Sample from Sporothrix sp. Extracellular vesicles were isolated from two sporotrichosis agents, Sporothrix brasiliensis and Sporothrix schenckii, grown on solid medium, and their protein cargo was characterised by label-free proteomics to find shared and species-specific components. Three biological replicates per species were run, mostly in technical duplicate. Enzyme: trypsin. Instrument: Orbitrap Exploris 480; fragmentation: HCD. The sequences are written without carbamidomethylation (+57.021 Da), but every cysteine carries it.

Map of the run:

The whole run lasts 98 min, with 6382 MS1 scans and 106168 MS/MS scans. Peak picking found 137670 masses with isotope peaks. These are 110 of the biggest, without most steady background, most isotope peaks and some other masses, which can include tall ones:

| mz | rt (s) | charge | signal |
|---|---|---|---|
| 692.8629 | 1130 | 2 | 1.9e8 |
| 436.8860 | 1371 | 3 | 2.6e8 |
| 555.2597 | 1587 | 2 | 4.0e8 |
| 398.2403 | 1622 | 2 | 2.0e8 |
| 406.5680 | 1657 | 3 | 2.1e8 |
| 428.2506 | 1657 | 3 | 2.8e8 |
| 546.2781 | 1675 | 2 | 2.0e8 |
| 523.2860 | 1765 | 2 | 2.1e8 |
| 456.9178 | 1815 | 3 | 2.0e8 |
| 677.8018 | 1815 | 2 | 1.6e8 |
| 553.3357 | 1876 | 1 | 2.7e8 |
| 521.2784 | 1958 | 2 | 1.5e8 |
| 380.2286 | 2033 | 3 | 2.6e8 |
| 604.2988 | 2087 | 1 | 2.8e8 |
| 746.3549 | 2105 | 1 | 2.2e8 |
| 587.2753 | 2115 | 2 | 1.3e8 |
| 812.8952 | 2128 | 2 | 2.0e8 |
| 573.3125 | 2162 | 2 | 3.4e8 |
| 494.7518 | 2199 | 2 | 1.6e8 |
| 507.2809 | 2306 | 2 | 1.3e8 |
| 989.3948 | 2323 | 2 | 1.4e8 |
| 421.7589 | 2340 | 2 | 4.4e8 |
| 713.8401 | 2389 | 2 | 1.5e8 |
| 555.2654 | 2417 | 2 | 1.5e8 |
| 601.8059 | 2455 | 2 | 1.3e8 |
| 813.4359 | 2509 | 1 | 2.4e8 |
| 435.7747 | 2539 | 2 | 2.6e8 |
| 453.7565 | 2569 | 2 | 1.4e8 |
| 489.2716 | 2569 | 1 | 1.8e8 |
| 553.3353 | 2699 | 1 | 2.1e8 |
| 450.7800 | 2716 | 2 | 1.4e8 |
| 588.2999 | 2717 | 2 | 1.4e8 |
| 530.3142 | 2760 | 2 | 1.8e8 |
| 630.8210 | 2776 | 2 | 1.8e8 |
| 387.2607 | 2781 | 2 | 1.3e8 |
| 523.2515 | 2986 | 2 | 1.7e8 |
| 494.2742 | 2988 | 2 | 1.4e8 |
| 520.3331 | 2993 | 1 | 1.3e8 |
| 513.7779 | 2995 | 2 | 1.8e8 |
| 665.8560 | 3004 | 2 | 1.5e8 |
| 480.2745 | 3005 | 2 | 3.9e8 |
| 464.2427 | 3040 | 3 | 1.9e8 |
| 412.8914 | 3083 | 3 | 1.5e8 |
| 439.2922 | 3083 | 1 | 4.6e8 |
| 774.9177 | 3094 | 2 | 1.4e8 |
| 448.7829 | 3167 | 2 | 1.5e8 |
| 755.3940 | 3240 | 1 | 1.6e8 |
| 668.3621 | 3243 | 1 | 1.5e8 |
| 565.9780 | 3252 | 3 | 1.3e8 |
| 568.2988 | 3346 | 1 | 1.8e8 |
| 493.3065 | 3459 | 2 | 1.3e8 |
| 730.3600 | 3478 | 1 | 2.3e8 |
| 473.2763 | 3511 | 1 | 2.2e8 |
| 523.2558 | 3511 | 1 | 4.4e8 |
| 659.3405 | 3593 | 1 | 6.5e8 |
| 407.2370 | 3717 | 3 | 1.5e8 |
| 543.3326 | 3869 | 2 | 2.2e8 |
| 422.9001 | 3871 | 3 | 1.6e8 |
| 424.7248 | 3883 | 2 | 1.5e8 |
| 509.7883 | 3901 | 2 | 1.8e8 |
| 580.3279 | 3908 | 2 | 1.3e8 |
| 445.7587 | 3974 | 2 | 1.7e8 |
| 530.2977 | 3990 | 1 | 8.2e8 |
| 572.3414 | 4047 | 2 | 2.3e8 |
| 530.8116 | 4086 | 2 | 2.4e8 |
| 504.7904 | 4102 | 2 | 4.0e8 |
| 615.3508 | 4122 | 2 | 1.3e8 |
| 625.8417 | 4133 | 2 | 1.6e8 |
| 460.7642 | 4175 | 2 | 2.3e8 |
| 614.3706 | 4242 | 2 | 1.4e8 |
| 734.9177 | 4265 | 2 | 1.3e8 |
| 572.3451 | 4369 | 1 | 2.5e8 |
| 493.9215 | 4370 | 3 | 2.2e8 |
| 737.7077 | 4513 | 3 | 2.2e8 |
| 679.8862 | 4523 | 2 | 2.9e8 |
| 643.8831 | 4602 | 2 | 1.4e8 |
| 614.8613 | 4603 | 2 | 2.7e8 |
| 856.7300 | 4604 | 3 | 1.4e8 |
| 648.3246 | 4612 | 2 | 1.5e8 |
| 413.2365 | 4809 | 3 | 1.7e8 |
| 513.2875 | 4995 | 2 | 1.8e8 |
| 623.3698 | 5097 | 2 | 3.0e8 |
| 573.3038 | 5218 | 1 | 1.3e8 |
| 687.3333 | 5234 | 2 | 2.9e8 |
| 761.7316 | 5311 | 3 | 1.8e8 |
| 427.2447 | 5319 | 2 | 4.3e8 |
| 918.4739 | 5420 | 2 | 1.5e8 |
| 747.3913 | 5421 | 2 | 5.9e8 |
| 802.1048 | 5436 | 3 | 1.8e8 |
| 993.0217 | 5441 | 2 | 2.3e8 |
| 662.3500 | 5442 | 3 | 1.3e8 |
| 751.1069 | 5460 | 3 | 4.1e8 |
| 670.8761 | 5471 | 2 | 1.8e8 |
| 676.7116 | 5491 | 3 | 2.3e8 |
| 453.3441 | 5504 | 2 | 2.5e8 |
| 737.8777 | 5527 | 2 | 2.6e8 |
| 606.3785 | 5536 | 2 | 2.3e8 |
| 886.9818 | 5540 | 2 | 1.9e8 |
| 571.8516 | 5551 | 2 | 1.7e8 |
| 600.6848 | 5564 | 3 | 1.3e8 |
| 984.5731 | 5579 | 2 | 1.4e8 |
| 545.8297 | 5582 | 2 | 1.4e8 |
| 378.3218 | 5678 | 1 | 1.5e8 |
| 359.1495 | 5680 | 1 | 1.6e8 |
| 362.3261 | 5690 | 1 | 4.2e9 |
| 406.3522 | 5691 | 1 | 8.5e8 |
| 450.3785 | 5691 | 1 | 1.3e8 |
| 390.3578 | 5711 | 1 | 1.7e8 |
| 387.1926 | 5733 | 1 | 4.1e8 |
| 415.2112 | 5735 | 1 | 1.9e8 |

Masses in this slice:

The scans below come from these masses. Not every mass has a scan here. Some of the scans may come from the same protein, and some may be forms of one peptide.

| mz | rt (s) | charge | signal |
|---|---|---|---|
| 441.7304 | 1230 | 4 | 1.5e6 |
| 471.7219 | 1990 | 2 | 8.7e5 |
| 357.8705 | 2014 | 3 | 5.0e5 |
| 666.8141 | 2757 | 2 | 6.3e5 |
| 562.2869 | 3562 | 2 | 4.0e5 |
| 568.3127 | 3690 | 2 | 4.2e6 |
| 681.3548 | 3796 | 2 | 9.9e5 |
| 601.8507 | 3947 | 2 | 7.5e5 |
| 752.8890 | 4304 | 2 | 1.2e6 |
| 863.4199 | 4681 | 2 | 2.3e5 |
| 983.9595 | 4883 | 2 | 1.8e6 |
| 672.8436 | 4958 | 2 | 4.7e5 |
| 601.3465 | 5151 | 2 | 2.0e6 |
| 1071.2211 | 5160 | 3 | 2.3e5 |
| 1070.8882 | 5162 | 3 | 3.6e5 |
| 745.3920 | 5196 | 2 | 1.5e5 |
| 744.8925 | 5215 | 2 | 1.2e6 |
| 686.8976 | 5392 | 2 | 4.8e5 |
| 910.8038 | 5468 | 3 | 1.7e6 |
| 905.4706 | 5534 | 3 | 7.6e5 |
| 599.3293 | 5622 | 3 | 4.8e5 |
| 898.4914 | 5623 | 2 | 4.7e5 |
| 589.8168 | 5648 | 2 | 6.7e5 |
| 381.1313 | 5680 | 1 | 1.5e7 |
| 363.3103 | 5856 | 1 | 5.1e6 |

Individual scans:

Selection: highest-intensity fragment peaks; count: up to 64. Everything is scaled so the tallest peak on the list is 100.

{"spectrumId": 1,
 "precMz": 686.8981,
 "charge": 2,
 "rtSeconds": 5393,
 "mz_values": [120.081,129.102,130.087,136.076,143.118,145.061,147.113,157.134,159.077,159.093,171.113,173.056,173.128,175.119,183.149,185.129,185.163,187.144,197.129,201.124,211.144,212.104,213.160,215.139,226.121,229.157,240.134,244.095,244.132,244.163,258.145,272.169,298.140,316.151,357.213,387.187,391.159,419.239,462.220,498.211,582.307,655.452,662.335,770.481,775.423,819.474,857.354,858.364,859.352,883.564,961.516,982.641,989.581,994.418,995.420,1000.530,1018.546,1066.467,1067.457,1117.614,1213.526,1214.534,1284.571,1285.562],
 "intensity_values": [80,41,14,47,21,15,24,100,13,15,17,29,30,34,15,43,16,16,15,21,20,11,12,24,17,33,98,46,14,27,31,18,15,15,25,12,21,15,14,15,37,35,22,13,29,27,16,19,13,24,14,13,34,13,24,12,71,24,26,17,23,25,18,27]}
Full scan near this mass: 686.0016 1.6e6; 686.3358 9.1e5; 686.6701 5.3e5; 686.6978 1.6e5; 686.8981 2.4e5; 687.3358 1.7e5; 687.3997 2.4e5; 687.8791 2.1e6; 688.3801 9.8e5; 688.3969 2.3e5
Matched peaks: 147.11 y1, 655.45 y6, 770.48 y7, 883.56 y8, 982.64 y9, 173.06 b1, 244.10 b2, 391.16 b3, 129.10 y1-H2O, 130.09 y1-NH3, 145.06 a1, 120.08 imm(F)
Putative peptide: (+43.01)-EAFVIDPLIGKK, probable

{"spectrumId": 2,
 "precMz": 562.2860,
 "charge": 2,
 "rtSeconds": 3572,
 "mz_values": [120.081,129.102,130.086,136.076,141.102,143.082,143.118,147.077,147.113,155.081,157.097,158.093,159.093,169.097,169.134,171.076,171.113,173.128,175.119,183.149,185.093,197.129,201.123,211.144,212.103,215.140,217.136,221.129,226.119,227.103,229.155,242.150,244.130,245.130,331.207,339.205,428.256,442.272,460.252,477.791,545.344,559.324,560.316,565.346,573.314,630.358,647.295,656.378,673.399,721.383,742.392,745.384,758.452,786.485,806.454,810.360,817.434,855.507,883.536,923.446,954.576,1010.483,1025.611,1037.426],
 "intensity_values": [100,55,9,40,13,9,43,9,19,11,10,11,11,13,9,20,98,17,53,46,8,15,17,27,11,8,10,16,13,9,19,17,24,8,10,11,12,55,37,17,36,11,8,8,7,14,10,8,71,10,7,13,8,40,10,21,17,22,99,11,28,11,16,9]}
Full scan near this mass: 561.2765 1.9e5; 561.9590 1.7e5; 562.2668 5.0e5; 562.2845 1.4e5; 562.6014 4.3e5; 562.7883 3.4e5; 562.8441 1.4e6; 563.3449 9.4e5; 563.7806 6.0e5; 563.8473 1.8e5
Matched peaks: 175.12 y1, 647.30 y5, 810.36 y6, 923.45 y7, 1010.48 y8, 201.12 b2, 158.09 y1-NH3, 173.13 a2, 136.08 imm(Y)
Putative peptide: LSIYDDELR, probable
Likely also present: VAAPLQTLGVR, 2+, precursor 562.84. Ions: 171.11 b2, 242.15 b3, 331.21 y3, 339.21 b4, 545.34 y5, 673.40 y6, 786.49 y7, 883.54 y8, 954.58 y9, 1025.61 y10

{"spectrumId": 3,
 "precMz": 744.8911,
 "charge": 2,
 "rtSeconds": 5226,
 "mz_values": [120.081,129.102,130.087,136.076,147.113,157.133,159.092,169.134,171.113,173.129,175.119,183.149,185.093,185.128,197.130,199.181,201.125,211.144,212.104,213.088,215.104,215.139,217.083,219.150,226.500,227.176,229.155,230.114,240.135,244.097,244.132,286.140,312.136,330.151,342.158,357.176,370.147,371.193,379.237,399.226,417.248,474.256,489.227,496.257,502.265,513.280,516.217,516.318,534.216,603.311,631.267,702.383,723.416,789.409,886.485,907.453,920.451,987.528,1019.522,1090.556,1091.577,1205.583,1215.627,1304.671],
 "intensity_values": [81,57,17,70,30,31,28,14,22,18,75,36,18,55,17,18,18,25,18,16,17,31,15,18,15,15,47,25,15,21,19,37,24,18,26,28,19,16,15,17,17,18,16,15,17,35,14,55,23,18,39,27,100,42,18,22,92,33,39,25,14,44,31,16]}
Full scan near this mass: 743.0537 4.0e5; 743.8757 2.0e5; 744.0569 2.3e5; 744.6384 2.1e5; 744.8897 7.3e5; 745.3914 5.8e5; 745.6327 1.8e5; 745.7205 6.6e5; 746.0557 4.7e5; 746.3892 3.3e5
Matched peaks: 175.12 y1, 417.25 y3, 603.31 y5, 702.38 y6, 789.41 y7, 920.45 y8, 1019.52 y9, 1090.56 y10, 1205.58 y11, 1304.67 y12, 185.13 b2, 399.23 b4, 886.49 b9, 157.13 a2, 286.14 internal AVD, 357.18 internal AVDA
Putative peptide: IAVDAVMSVADLER, secure

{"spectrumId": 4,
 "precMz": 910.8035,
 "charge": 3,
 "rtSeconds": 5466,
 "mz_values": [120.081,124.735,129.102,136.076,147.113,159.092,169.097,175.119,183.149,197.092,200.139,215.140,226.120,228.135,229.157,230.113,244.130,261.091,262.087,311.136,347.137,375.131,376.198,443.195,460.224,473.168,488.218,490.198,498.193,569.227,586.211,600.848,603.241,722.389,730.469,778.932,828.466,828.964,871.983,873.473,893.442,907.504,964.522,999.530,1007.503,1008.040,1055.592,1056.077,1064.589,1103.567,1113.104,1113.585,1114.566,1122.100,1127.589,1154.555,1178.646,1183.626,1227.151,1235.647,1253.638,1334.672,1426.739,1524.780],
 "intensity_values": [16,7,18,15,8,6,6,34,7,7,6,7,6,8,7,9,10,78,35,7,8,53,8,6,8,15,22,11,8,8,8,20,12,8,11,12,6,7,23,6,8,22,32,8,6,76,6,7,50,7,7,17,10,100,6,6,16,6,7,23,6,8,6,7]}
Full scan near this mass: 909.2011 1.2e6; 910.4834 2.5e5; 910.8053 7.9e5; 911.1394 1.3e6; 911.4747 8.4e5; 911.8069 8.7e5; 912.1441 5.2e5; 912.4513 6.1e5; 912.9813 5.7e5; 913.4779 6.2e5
Matched peaks: 175.12 y1, 730.47 y6, 600.85 y10(2+), 722.39 y12(2+), 778.93 y13(2+), 828.47 y14(2+), 871.98 y15(2+), 907.50 y16(2+), 964.52 y17(2+), 1008.04 y18(2+), 1064.59 y19(2+), 1122.10 y20(2+), 1178.65 y21(2+), 1235.65 y22(2+), 261.09 b2, 375.13 b3, 488.22 b4, 603.24 b5, 1426.74 y12-NH3, 999.53 y18-NH3(2+), 1056.08 y19-NH3(2+), 1113.59 y20-NH3(2+), 1227.15 y22-NH3(2+), 197.09 b2-CH4SO, 311.14 b3-CH4SO, 347.14 a3, 460.22 a4, 200.14 internal NL-CO, 228.14 internal NL, 262.09 internal M(+15.99)N, 490.20 internal M(+15.99)NLD, 120.08 imm(F), 828.96 y14(2+) M+1
Putative peptide: (+42.01)-AM(+15.99)NLDLSNASVIQDEQGRPFIVVR, secure

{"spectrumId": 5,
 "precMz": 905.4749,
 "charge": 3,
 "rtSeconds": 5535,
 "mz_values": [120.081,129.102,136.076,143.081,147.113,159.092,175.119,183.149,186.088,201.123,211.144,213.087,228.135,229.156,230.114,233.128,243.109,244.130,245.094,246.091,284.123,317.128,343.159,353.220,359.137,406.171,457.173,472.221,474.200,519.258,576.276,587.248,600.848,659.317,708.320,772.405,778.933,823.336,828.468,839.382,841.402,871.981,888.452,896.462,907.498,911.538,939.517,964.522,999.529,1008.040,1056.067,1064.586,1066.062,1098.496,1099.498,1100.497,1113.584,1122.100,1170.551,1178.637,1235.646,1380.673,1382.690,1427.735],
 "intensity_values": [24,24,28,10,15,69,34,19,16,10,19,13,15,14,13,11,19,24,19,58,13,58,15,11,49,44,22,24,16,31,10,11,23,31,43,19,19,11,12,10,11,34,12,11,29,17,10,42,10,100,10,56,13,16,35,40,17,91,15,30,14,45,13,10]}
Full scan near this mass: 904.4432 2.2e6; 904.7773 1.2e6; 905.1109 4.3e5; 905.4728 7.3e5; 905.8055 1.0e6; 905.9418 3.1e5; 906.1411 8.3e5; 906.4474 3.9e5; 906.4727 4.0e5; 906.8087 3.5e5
Relative to scan 4, this peptide measures about 15.99 Da lighter. Shared peaks include scan 4's y15(2+), y16(2+), y17(2+), y18(2+), y19(2+), y20(2+), y21(2+) and y22(2+). Moved by the same mass: that scan's b3 to 359.14, b4 to 472.22, b5 to 587.25.
Matched peaks: 175.12 y1, 600.85 y10(2+), 778.93 y13(2+), 828.47 y14(2+), 871.98 y15(2+), 907.50 y16(2+), 964.52 y17(2+), 1008.04 y18(2+), 1064.59 y19(2+), 1122.10 y20(2+), 1178.64 y21(2+), 1235.65 y22(2+), 245.09 b2, 359.14 b3, 472.22 b4, 587.25 b5, 999.53 y18-NH3(2+), 1056.07 y19-NH3(2+), 1113.58 y20-NH3(2+), 186.09 internal NA, 201.12 internal LS, 228.14 internal NL, 246.09 internal MN, 343.16 internal NLD, 474.20 internal MNLD, 120.08 imm(F)
Putative peptide: (+42.01)-AMNLDLSNASVIQDEQGRPFIVVR, secure

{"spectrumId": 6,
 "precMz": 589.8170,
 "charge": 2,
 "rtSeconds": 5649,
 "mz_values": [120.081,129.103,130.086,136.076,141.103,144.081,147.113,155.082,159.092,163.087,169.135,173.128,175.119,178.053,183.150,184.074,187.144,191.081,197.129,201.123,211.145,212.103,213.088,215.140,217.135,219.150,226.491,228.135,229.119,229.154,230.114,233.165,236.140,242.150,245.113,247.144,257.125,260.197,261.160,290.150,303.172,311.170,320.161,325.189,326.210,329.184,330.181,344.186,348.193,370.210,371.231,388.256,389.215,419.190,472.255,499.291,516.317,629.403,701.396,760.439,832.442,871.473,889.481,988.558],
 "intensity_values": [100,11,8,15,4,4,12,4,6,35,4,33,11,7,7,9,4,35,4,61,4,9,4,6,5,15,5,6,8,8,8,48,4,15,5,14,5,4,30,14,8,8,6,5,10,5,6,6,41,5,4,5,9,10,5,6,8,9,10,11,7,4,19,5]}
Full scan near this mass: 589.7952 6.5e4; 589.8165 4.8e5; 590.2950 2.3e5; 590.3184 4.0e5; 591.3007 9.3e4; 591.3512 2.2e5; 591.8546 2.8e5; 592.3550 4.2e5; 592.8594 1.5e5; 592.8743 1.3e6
Matched peaks: 147.11 y1, 260.20 y2, 388.26 y3, 516.32 y4, 629.40 y5, 760.44 y6, 889.48 y7, 988.56 y8, 191.08 b1, 290.15 b2, 419.19 b3, 129.10 y1-H2O, 130.09 y1-NH3, 371.23 y3-NH3, 499.29 y4-NH3, 871.47 y7-H2O, 163.09 a1, 370.21 internal IQQ, 120.08 imm(F)
Putative peptide: (+43.01)-FVEMIQQIK, probable

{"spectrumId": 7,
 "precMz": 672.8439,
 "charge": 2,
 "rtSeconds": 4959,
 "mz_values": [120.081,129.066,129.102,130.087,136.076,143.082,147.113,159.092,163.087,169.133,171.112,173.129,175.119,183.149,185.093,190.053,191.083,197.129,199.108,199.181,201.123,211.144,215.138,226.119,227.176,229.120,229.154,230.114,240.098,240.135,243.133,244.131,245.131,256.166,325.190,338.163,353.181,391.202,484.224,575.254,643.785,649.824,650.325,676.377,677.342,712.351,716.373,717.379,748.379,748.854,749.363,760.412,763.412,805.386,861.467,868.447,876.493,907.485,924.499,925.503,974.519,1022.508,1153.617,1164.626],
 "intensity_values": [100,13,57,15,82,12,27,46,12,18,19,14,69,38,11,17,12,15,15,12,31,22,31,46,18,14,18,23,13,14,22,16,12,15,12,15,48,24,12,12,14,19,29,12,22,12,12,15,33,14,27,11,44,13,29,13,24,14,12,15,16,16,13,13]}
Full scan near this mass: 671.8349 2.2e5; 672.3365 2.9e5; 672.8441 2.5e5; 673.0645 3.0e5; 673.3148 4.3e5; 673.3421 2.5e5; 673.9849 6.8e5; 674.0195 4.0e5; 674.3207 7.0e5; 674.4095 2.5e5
Matched peaks: 175.12 y1, 677.34 y5, 748.38 y6, 861.47 y7, 240.10 b2, 353.18 b3, 484.22 b4, 325.19 a3
Putative peptide: (-17.03)-QQLMLATQLCR, secure

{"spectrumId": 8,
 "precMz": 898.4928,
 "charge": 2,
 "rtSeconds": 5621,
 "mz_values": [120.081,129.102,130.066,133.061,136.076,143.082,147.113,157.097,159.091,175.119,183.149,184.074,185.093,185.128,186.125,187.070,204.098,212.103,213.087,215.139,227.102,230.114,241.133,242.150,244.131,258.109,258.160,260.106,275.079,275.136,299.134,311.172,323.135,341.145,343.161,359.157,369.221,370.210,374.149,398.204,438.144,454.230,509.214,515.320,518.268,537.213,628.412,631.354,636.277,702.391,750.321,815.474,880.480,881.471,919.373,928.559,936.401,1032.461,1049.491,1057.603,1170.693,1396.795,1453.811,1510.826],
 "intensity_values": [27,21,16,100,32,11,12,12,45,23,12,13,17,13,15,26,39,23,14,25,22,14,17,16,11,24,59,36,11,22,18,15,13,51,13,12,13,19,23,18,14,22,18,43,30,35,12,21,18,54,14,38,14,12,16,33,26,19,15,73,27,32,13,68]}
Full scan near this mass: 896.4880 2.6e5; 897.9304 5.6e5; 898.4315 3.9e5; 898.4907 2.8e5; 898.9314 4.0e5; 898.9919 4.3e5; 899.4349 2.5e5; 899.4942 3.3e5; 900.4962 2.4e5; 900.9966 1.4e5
Matched peaks: 175.12 y1, 518.27 y5, 631.35 y6, 702.39 y7, 815.47 y8, 928.56 y9, 1057.60 y10, 1170.69 y11, 1396.80 y13, 1453.81 y14, 1510.83 y15, 258.16 a2, 212.10 internal GGP, 311.17 internal VGGP, 341.15 internal GGPE, 159.09 imm(W)
Putative peptide: WVGGPEIELIAIATNGR, secure

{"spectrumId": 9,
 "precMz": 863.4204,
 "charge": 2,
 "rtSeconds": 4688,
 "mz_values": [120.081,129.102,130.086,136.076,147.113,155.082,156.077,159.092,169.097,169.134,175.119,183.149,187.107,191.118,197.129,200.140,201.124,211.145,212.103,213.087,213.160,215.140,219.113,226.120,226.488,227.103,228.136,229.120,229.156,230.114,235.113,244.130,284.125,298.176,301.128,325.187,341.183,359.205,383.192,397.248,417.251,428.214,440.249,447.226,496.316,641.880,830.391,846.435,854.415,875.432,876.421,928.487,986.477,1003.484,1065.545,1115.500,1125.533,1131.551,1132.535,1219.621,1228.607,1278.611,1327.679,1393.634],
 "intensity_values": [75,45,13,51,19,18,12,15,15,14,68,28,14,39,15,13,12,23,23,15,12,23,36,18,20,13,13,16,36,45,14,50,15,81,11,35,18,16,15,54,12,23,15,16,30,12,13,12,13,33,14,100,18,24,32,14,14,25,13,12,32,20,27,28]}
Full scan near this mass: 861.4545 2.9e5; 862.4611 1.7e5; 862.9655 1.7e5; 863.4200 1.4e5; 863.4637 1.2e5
Matched peaks: 175.12 y1, 417.25 y3, 875.43 y7, 1003.48 y8, 1131.55 y9, 1278.61 y10, 1393.63 y11, 219.11 b2, 447.23 b4, 191.12 a2, 854.42 p-NH3(2+), 120.08 imm(F)
Putative peptide: AFLDFQQTQNDLER isolated at M+1, secure

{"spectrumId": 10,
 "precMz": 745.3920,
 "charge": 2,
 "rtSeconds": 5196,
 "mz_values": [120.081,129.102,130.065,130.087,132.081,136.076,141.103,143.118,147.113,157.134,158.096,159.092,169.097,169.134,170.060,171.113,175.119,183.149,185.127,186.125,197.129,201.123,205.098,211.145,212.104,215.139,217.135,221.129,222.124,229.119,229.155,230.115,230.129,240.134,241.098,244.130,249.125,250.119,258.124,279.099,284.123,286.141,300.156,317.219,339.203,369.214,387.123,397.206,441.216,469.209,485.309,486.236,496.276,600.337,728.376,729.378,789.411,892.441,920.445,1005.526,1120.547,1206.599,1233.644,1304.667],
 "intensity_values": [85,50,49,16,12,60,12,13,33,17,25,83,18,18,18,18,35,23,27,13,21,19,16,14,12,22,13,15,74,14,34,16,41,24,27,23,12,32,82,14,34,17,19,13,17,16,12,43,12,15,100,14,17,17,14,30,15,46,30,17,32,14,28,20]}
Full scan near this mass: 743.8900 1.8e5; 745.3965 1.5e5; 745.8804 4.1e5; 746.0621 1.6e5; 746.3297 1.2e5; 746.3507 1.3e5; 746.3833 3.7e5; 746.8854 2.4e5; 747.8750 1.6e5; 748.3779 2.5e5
Matched peaks: 175.12 y1, 789.41 y7, 920.45 y8, 1304.67 y12, 185.13 b2, 157.13 a2
Putative peptide: IAVDAVMSVADLER isolated at M+1, outside chance

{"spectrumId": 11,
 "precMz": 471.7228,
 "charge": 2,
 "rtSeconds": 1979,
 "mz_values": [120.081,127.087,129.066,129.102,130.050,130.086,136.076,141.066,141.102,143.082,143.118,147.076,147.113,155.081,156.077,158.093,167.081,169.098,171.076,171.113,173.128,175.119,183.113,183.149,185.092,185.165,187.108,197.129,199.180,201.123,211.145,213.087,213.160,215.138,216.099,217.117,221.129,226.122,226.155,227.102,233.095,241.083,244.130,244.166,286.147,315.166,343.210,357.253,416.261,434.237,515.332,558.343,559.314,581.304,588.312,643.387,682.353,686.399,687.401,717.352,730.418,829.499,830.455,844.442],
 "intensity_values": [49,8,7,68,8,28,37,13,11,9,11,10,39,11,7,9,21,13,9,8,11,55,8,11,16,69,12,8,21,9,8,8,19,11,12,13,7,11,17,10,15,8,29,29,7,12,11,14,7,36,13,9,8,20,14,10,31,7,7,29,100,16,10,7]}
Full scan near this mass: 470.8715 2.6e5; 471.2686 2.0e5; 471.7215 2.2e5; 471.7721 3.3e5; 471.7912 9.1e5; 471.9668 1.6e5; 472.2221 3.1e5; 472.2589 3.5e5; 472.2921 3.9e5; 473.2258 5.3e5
Matched peaks: 175.12 y1, 434.24 y4, 581.30 y5, 682.35 y6, 158.09 y1-NH3, 233.10 a2, 120.08 imm(F)
Putative peptide: EMTFGTTR, secure

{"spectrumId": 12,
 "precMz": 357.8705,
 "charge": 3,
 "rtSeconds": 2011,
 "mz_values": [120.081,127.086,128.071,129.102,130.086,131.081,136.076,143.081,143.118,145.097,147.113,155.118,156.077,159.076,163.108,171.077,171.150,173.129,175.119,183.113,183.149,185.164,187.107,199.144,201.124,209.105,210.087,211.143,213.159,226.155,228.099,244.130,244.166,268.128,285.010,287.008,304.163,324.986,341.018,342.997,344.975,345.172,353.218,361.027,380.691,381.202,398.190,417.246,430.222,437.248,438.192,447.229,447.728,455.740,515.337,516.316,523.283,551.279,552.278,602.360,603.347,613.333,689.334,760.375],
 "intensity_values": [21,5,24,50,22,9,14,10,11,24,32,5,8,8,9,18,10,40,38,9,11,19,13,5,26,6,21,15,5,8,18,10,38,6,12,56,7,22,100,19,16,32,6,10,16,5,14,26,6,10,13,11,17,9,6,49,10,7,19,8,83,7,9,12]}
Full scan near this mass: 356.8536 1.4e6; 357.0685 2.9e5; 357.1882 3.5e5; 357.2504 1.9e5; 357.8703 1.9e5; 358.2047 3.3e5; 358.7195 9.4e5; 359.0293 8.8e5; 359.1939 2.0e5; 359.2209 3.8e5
Matched peaks: 175.12 y1, 437.25 y3, 552.28 y4, 689.33 y5, 345.17 y5(2+), 760.38 y6, 380.69 y6(2+), 430.22 y7(2+), 213.16 b2, 268.13 y4-NH3(2+), 185.16 a2, 136.08 imm(Y)
Putative peptide: LVVAHDYVR, secure

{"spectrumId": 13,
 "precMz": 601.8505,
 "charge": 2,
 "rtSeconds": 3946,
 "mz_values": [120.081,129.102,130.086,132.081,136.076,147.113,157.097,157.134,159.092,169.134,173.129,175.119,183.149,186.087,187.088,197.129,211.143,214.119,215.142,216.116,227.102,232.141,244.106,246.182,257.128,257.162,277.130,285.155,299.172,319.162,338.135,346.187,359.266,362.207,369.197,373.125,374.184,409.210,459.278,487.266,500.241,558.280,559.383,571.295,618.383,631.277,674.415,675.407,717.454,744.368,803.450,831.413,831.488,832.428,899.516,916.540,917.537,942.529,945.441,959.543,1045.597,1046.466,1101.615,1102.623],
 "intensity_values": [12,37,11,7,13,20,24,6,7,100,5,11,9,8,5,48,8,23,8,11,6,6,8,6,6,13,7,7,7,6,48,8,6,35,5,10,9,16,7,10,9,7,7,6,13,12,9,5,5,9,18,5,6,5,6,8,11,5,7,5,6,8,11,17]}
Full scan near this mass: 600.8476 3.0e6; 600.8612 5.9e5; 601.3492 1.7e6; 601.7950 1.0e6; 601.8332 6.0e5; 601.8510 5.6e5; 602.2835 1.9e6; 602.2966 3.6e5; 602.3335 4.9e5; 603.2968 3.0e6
Matched peaks: 147.11 y1, 246.18 y2, 359.27 y3, 559.38 y5, 674.42 y6, 803.45 y7, 916.54 y8, 1101.62 y11, 157.10 b2, 214.12 b3, 285.16 b4, 130.09 y1-NH3, 899.52 y8-NH3, 129.10 a2, 257.16 a4, 186.09 internal GGA, 299.17 internal GGAL, 917.54 y8 M+1, 1102.62 y11 M+1
Putative peptide: VGGALEDSLLVK isolated at M+2, secure

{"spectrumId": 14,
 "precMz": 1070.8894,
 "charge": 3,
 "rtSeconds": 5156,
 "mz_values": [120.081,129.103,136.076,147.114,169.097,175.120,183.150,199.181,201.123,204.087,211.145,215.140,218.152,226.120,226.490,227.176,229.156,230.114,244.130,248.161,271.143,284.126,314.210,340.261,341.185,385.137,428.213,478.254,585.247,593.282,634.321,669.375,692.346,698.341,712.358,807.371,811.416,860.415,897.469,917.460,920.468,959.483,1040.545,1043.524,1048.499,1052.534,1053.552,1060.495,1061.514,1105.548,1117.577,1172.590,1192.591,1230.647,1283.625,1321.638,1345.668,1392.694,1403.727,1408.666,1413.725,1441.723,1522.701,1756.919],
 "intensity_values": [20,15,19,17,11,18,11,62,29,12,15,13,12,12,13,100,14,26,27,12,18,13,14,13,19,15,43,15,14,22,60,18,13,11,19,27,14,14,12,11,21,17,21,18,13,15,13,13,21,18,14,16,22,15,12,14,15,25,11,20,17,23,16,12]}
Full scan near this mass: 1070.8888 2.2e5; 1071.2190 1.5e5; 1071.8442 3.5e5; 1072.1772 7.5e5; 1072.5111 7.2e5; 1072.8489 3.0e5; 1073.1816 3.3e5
Matched peaks: 147.11 y1, 218.15 y2, 669.38 y6, 897.47 y8, 1172.59 y10, 1413.73 y12, 1043.52 y19(2+), 227.18 b2, 340.26 b3, 811.42 b8, 129.10 y1-H2O, 201.12 y2-NH3, 1283.63 y11-NH3, 199.18 a2, 230.11 internal GAT, 314.21 internal LIS, 385.14 internal PDGD
Putative peptide: ILISPDGDITVTNDGATILQQM(+15.99)EVTNHVAK isolated at M+1, probable

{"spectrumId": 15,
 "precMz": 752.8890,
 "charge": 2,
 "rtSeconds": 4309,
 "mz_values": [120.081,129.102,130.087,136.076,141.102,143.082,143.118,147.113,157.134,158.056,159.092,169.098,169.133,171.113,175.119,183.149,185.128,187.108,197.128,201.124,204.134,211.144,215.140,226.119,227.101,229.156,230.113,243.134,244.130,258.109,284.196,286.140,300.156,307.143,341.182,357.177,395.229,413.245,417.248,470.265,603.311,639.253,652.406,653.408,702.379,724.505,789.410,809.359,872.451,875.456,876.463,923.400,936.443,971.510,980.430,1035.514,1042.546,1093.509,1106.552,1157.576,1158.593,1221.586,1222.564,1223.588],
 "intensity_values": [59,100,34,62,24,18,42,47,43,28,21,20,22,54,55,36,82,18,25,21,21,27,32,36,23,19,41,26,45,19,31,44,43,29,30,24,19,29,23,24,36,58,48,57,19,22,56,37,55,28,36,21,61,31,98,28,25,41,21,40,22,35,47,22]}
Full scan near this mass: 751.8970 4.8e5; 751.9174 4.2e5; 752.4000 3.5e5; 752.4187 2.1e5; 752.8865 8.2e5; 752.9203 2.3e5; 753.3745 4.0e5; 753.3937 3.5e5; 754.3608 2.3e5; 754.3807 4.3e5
Against scan 3, the neutral mass is about 16.00 Da heavier. Recurring here: scan 3's b2, y1, y3, y5, y6 and y7. Shifted by that mass: that scan's y8 to 936.44, y9 to 1035.51, y10 to 1106.55, y11 to 1221.59.
Matched peaks: 175.12 y1, 417.25 y3, 603.31 y5, 702.38 y6, 789.41 y7, 936.44 y8, 1035.51 y9, 1106.55 y10, 1221.59 y11, 185.13 b2, 284.20 b3, 470.27 b5, 872.45 y8-CH4SO, 1157.58 y11-CH4SO, 157.13 a2, 286.14 internal AVD, 300.16 internal ADL, 357.18 internal AVDA
Putative peptide: IAVDAVM(+15.99)SVADLER, secure

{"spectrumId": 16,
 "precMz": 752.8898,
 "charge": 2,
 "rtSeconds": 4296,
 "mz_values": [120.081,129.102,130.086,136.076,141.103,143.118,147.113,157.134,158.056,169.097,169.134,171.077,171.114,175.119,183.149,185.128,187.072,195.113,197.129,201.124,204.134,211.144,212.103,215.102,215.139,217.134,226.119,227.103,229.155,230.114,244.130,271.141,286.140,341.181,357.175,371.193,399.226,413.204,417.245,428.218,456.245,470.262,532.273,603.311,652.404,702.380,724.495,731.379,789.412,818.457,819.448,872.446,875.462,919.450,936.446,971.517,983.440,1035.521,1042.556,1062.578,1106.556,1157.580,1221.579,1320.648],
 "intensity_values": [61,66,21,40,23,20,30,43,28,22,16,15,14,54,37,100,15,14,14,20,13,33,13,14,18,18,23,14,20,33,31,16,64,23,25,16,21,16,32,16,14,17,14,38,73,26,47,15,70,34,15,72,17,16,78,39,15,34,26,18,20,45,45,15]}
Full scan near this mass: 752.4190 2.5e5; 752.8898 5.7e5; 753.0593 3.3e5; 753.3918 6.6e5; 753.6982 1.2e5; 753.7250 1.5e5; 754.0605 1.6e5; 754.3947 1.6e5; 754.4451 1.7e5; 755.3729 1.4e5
The same precursor as scan 15 and at about the same time. Recurring here: that scan's y3, y5, y6, y7, y8, y9, y10 and y11.
Matched peaks: 175.12 y1, 417.25 y3, 532.27 y4, 603.31 y5, 702.38 y6, 789.41 y7, 936.45 y8, 1035.52 y9, 1106.56 y10, 1221.58 y11, 1320.65 y12, 185.13 b2, 399.23 b4, 470.26 b5, 872.45 y8-CH4SO, 971.52 y9-CH4SO, 1042.56 y10-CH4SO, 1157.58 y11-CH4SO, 157.13 a2, 286.14 internal AVD, 357.18 internal AVDA
Putative peptide: IAVDAVM(+15.99)SVADLER, secure

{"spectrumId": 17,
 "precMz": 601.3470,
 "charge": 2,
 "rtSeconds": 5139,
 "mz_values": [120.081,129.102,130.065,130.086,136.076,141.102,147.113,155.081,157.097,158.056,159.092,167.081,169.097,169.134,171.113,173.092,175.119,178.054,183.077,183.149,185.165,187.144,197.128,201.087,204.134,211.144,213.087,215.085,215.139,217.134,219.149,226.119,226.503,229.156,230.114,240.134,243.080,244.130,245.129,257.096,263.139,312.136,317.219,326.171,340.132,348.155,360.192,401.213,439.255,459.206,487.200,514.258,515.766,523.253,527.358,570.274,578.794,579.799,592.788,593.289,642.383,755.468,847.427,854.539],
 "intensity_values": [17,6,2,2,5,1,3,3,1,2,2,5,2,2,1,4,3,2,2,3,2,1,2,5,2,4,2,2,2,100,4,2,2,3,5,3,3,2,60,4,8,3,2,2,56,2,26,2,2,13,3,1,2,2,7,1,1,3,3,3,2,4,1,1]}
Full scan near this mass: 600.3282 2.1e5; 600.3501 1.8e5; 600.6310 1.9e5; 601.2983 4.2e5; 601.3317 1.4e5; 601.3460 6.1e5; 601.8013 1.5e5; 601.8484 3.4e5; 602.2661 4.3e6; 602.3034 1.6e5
Matched peaks: 147.11 y1, 204.13 y2, 317.22 y3, 527.36 y5, 642.38 y6, 755.47 y7, 854.54 y8, 201.09 b2, 348.16 b3, 129.10 y1-H2O, 130.09 y1-NH3, 183.08 b2-H2O, 173.09 a2, 120.08 imm(F)
Putative peptide: EAFVIDPLIGK, probable

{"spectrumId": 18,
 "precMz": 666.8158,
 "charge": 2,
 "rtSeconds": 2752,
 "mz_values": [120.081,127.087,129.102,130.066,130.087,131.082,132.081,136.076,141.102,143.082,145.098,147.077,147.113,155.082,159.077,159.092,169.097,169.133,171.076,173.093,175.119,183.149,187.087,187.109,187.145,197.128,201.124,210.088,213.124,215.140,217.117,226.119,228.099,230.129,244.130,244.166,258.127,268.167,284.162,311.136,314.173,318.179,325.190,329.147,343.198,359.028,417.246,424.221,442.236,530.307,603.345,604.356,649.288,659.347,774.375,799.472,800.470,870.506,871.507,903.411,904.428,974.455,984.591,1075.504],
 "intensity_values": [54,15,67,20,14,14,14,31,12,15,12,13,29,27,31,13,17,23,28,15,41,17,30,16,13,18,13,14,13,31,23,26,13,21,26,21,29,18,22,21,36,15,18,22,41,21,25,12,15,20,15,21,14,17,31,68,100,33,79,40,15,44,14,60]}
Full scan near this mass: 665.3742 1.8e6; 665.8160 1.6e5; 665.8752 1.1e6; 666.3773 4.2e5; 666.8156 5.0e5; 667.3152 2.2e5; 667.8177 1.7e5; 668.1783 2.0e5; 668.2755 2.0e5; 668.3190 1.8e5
Matched peaks: 175.12 y1, 530.31 y6, 659.35 y7, 774.38 y8, 903.41 y9, 974.46 y10, 1075.50 y11, 258.13 b2, 230.13 a2, 159.09 imm(W)
Putative peptide: AWTAEDEAAAAAR, secure

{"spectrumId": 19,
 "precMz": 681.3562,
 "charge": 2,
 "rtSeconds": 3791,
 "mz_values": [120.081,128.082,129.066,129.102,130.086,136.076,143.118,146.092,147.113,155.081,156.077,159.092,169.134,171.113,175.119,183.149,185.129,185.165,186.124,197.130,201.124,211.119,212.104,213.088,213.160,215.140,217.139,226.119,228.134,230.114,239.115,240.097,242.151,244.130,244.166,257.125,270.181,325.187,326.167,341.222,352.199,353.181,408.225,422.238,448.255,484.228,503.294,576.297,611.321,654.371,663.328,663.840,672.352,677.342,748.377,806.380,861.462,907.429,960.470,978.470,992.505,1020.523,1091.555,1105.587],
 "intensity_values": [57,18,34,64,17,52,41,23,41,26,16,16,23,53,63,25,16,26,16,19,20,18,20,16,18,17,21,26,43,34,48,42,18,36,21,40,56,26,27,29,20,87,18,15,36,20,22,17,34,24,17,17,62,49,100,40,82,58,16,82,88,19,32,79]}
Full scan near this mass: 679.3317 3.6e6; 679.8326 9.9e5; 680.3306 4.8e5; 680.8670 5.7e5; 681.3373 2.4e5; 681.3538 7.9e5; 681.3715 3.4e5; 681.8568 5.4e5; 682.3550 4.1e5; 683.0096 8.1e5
Compared with scan 7, the neutral mass is about 17.02 Da heavier. Recurring here: that scan's y1, y5, y6 and y7. Moved by the same mass: scan 7's b2 to 257.13.
Matched peaks: 175.12 y1, 576.30 y4, 677.34 y5, 748.38 y6, 861.46 y7, 992.51 y8, 1105.59 y9, 257.13 b2, 239.12 b2-H2O, 240.10 b2-NH3, 352.20 b3-H2O, 353.18 b3-NH3, 484.23 b4-NH3, 672.35 p-H2O(2+)
Putative peptide: QQLMLATQLCR, secure

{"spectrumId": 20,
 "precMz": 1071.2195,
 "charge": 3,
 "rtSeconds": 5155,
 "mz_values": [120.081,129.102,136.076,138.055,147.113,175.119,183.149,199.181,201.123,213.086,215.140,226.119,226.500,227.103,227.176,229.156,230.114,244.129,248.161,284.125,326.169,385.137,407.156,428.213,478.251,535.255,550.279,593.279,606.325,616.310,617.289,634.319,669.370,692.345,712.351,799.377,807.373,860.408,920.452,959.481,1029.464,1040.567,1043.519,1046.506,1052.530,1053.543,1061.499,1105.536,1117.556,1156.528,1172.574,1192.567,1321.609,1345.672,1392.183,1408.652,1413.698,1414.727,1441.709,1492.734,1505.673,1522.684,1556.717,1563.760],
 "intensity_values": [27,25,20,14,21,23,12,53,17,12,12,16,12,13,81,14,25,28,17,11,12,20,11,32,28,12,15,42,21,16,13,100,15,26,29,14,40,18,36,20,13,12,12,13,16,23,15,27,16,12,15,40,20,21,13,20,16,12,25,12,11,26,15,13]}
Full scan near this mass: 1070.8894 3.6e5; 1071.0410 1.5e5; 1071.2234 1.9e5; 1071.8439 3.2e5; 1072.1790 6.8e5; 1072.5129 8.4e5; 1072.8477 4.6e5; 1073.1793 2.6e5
Matched peaks: 147.11 y1, 669.37 y6, 1172.57 y10, 1043.52 y19(2+), 1392.18 y26(2+), 227.18 b2, 129.10 y1-H2O, 201.12 y2-NH3, 199.18 a2
Putative peptide: ILISPDGDITVTNDGATILQQM(+15.99)EVTNHVAK isolated at M+2, uncertain

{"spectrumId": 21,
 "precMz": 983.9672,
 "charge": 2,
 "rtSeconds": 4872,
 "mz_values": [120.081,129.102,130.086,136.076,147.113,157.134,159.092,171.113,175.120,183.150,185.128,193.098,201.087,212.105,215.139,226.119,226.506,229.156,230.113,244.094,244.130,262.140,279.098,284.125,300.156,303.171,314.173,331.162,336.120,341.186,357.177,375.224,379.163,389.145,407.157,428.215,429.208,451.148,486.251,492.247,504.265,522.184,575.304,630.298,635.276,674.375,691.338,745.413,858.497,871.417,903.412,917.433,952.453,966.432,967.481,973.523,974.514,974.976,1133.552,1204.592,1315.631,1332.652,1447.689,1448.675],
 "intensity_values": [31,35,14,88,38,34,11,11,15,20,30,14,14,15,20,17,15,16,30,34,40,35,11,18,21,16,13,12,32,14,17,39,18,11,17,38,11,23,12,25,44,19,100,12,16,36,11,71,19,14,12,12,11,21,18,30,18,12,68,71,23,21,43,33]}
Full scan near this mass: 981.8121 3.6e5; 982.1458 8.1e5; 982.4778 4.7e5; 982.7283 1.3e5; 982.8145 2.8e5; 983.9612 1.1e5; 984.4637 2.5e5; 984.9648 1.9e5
Matched peaks: 147.11 y1, 262.14 y2, 375.22 y3, 504.27 y4, 575.30 y5, 674.38 y6, 745.41 y7, 858.50 y8, 973.52 y9, 1133.55 y10, 1204.59 y11, 1332.65 y12, 1447.69 y13, 185.13 b2, 300.16 b3, 357.18 b4, 635.28 b6, 129.10 y1-H2O, 130.09 y1-NH3, 244.13 y2-H2O, 486.25 y4-H2O, 1315.63 y12-NH3, 157.13 a2, 171.11 internal AV, 201.09 internal AE, 244.09 internal DQ, 279.10 internal YD, 314.17 internal AEL, 336.12 internal DGY, 407.16 internal YDQ, 451.15 internal DGYD, 136.08 imm(Y)
Putative peptide: IADGYDQACDIAVAELDK, probable

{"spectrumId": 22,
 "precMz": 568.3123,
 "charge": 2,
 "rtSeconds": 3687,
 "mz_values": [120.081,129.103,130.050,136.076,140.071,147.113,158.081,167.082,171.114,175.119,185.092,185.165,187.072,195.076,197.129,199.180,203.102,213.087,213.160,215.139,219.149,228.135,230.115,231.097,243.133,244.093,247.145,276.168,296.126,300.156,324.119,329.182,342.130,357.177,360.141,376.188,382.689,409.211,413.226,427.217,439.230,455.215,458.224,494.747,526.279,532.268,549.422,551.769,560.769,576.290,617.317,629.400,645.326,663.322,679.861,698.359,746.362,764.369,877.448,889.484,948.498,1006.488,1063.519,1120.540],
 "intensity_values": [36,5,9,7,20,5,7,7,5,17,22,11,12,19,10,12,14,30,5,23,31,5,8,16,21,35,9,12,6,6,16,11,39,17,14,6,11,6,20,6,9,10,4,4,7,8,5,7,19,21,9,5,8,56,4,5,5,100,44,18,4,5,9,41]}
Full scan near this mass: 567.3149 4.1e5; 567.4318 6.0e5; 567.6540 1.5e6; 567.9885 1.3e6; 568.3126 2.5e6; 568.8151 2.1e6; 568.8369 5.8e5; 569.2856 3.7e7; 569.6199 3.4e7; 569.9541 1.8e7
Relative to scan 6, this peptide measures about 43.01 Da lighter. Recurring here: that scan's y1, y5 and y7. Shifted by that mass: that scan's b2 to 247.15, b3 to 376.19.
Matched peaks: 147.11 y1, 629.40 y5, 889.48 y7, 247.15 b2, 376.19 b3, 129.10 y1-H2O, 219.15 a2, 120.08 imm(F)
Putative peptide: FVEMIQQIK, probable
Likely also present: ETELLGGELTSYHTR, 3+, precursor 569.28. Ions: 175.12 y1, 231.10 b2, 276.17 y2, 360.14 b3, 413.23 y3, 576.29 y4, 663.32 y5, 764.37 y6, 1063.52 y9, 1120.54 y10

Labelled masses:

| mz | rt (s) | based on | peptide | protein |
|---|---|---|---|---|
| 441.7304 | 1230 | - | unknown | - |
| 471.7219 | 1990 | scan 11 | EMTFGTTR | CCT5 |
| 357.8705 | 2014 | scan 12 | LVVAHDYVR | SMC2 |
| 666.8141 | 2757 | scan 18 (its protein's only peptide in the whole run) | AWTAEDEAAAAAR | TRM61 (rests on one peptide) |
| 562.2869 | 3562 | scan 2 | LSIYDDELR | SMC2 |
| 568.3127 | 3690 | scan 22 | FVEMIQQIK | CCT5 |
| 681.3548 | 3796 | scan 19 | QQLMLATQLCR | CCT5 |
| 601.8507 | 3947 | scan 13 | VGGALEDSLLVK isolated at M+2 | CCT5 |
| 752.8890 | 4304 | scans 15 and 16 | IAVDAVM(+15.99)SVADLER | CCT5 |
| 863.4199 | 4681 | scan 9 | AFLDFQQTQNDLER isolated at M+1 | SMC2 |
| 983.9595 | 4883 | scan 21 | IADGYDQACDIAVAELDK | CCT5 |
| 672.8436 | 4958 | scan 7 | (-17.03)-QQLMLATQLCR | CCT5 |
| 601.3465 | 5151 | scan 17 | EAFVIDPLIGK | CCT5 |
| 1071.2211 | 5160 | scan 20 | ILISPDGDITVTNDGATILQQM(+15.99)EVTNHVAK isolated at M+2 (uncertain) | CCT5, if the peptide is right |
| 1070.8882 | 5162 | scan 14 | ILISPDGDITVTNDGATILQQM(+15.99)EVTNHVAK isolated at M+1 | CCT5 |
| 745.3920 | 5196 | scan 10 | IAVDAVMSVADLER isolated at M+1 (only a guess) | CCT5, if the peptide is right |
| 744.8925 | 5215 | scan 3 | IAVDAVMSVADLER | CCT5 |
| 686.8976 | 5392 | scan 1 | (+43.01)-EAFVIDPLIGKK | CCT5 |
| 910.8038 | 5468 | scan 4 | (+42.01)-AM(+15.99)NLDLSNASVIQDEQGRPFIVVR | CCT5 |
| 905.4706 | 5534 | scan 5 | (+42.01)-AMNLDLSNASVIQDEQGRPFIVVR | CCT5 |
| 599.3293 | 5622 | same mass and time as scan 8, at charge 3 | WVGGPEIELIAIATNGR | CCT5 |
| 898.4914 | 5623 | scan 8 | WVGGPEIELIAIATNGR | CCT5 |
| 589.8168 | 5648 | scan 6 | (+43.01)-FVEMIQQIK | CCT5 |
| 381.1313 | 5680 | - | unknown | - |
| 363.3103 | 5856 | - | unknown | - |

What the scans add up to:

- Scans 1, 3, 4, 5, 6, 7, 8, 11, 13, 14, 15, 16, 17, 19, 21 and 22: 11 peptides of T-complex protein 1 subunit epsilon (CCT5, A0ABP0APG7, Sporothrix eucalyptigena). These scans cover residues 2-25, 65-94, 138-155, 193-206, 220-231, 290-298, 329-345, 366-373 and 512-534 of its 552 residues. Scans 10 and 20 may belong here too.
- Scans 2, 9 and 12: 3 peptides of Structural maintenance of chromosomes protein (SMC2, A0ABP0DMM2, Sporothrix epigloea). These scans cover residues 216-229, 233-241 and 884-892 of its 1180 residues.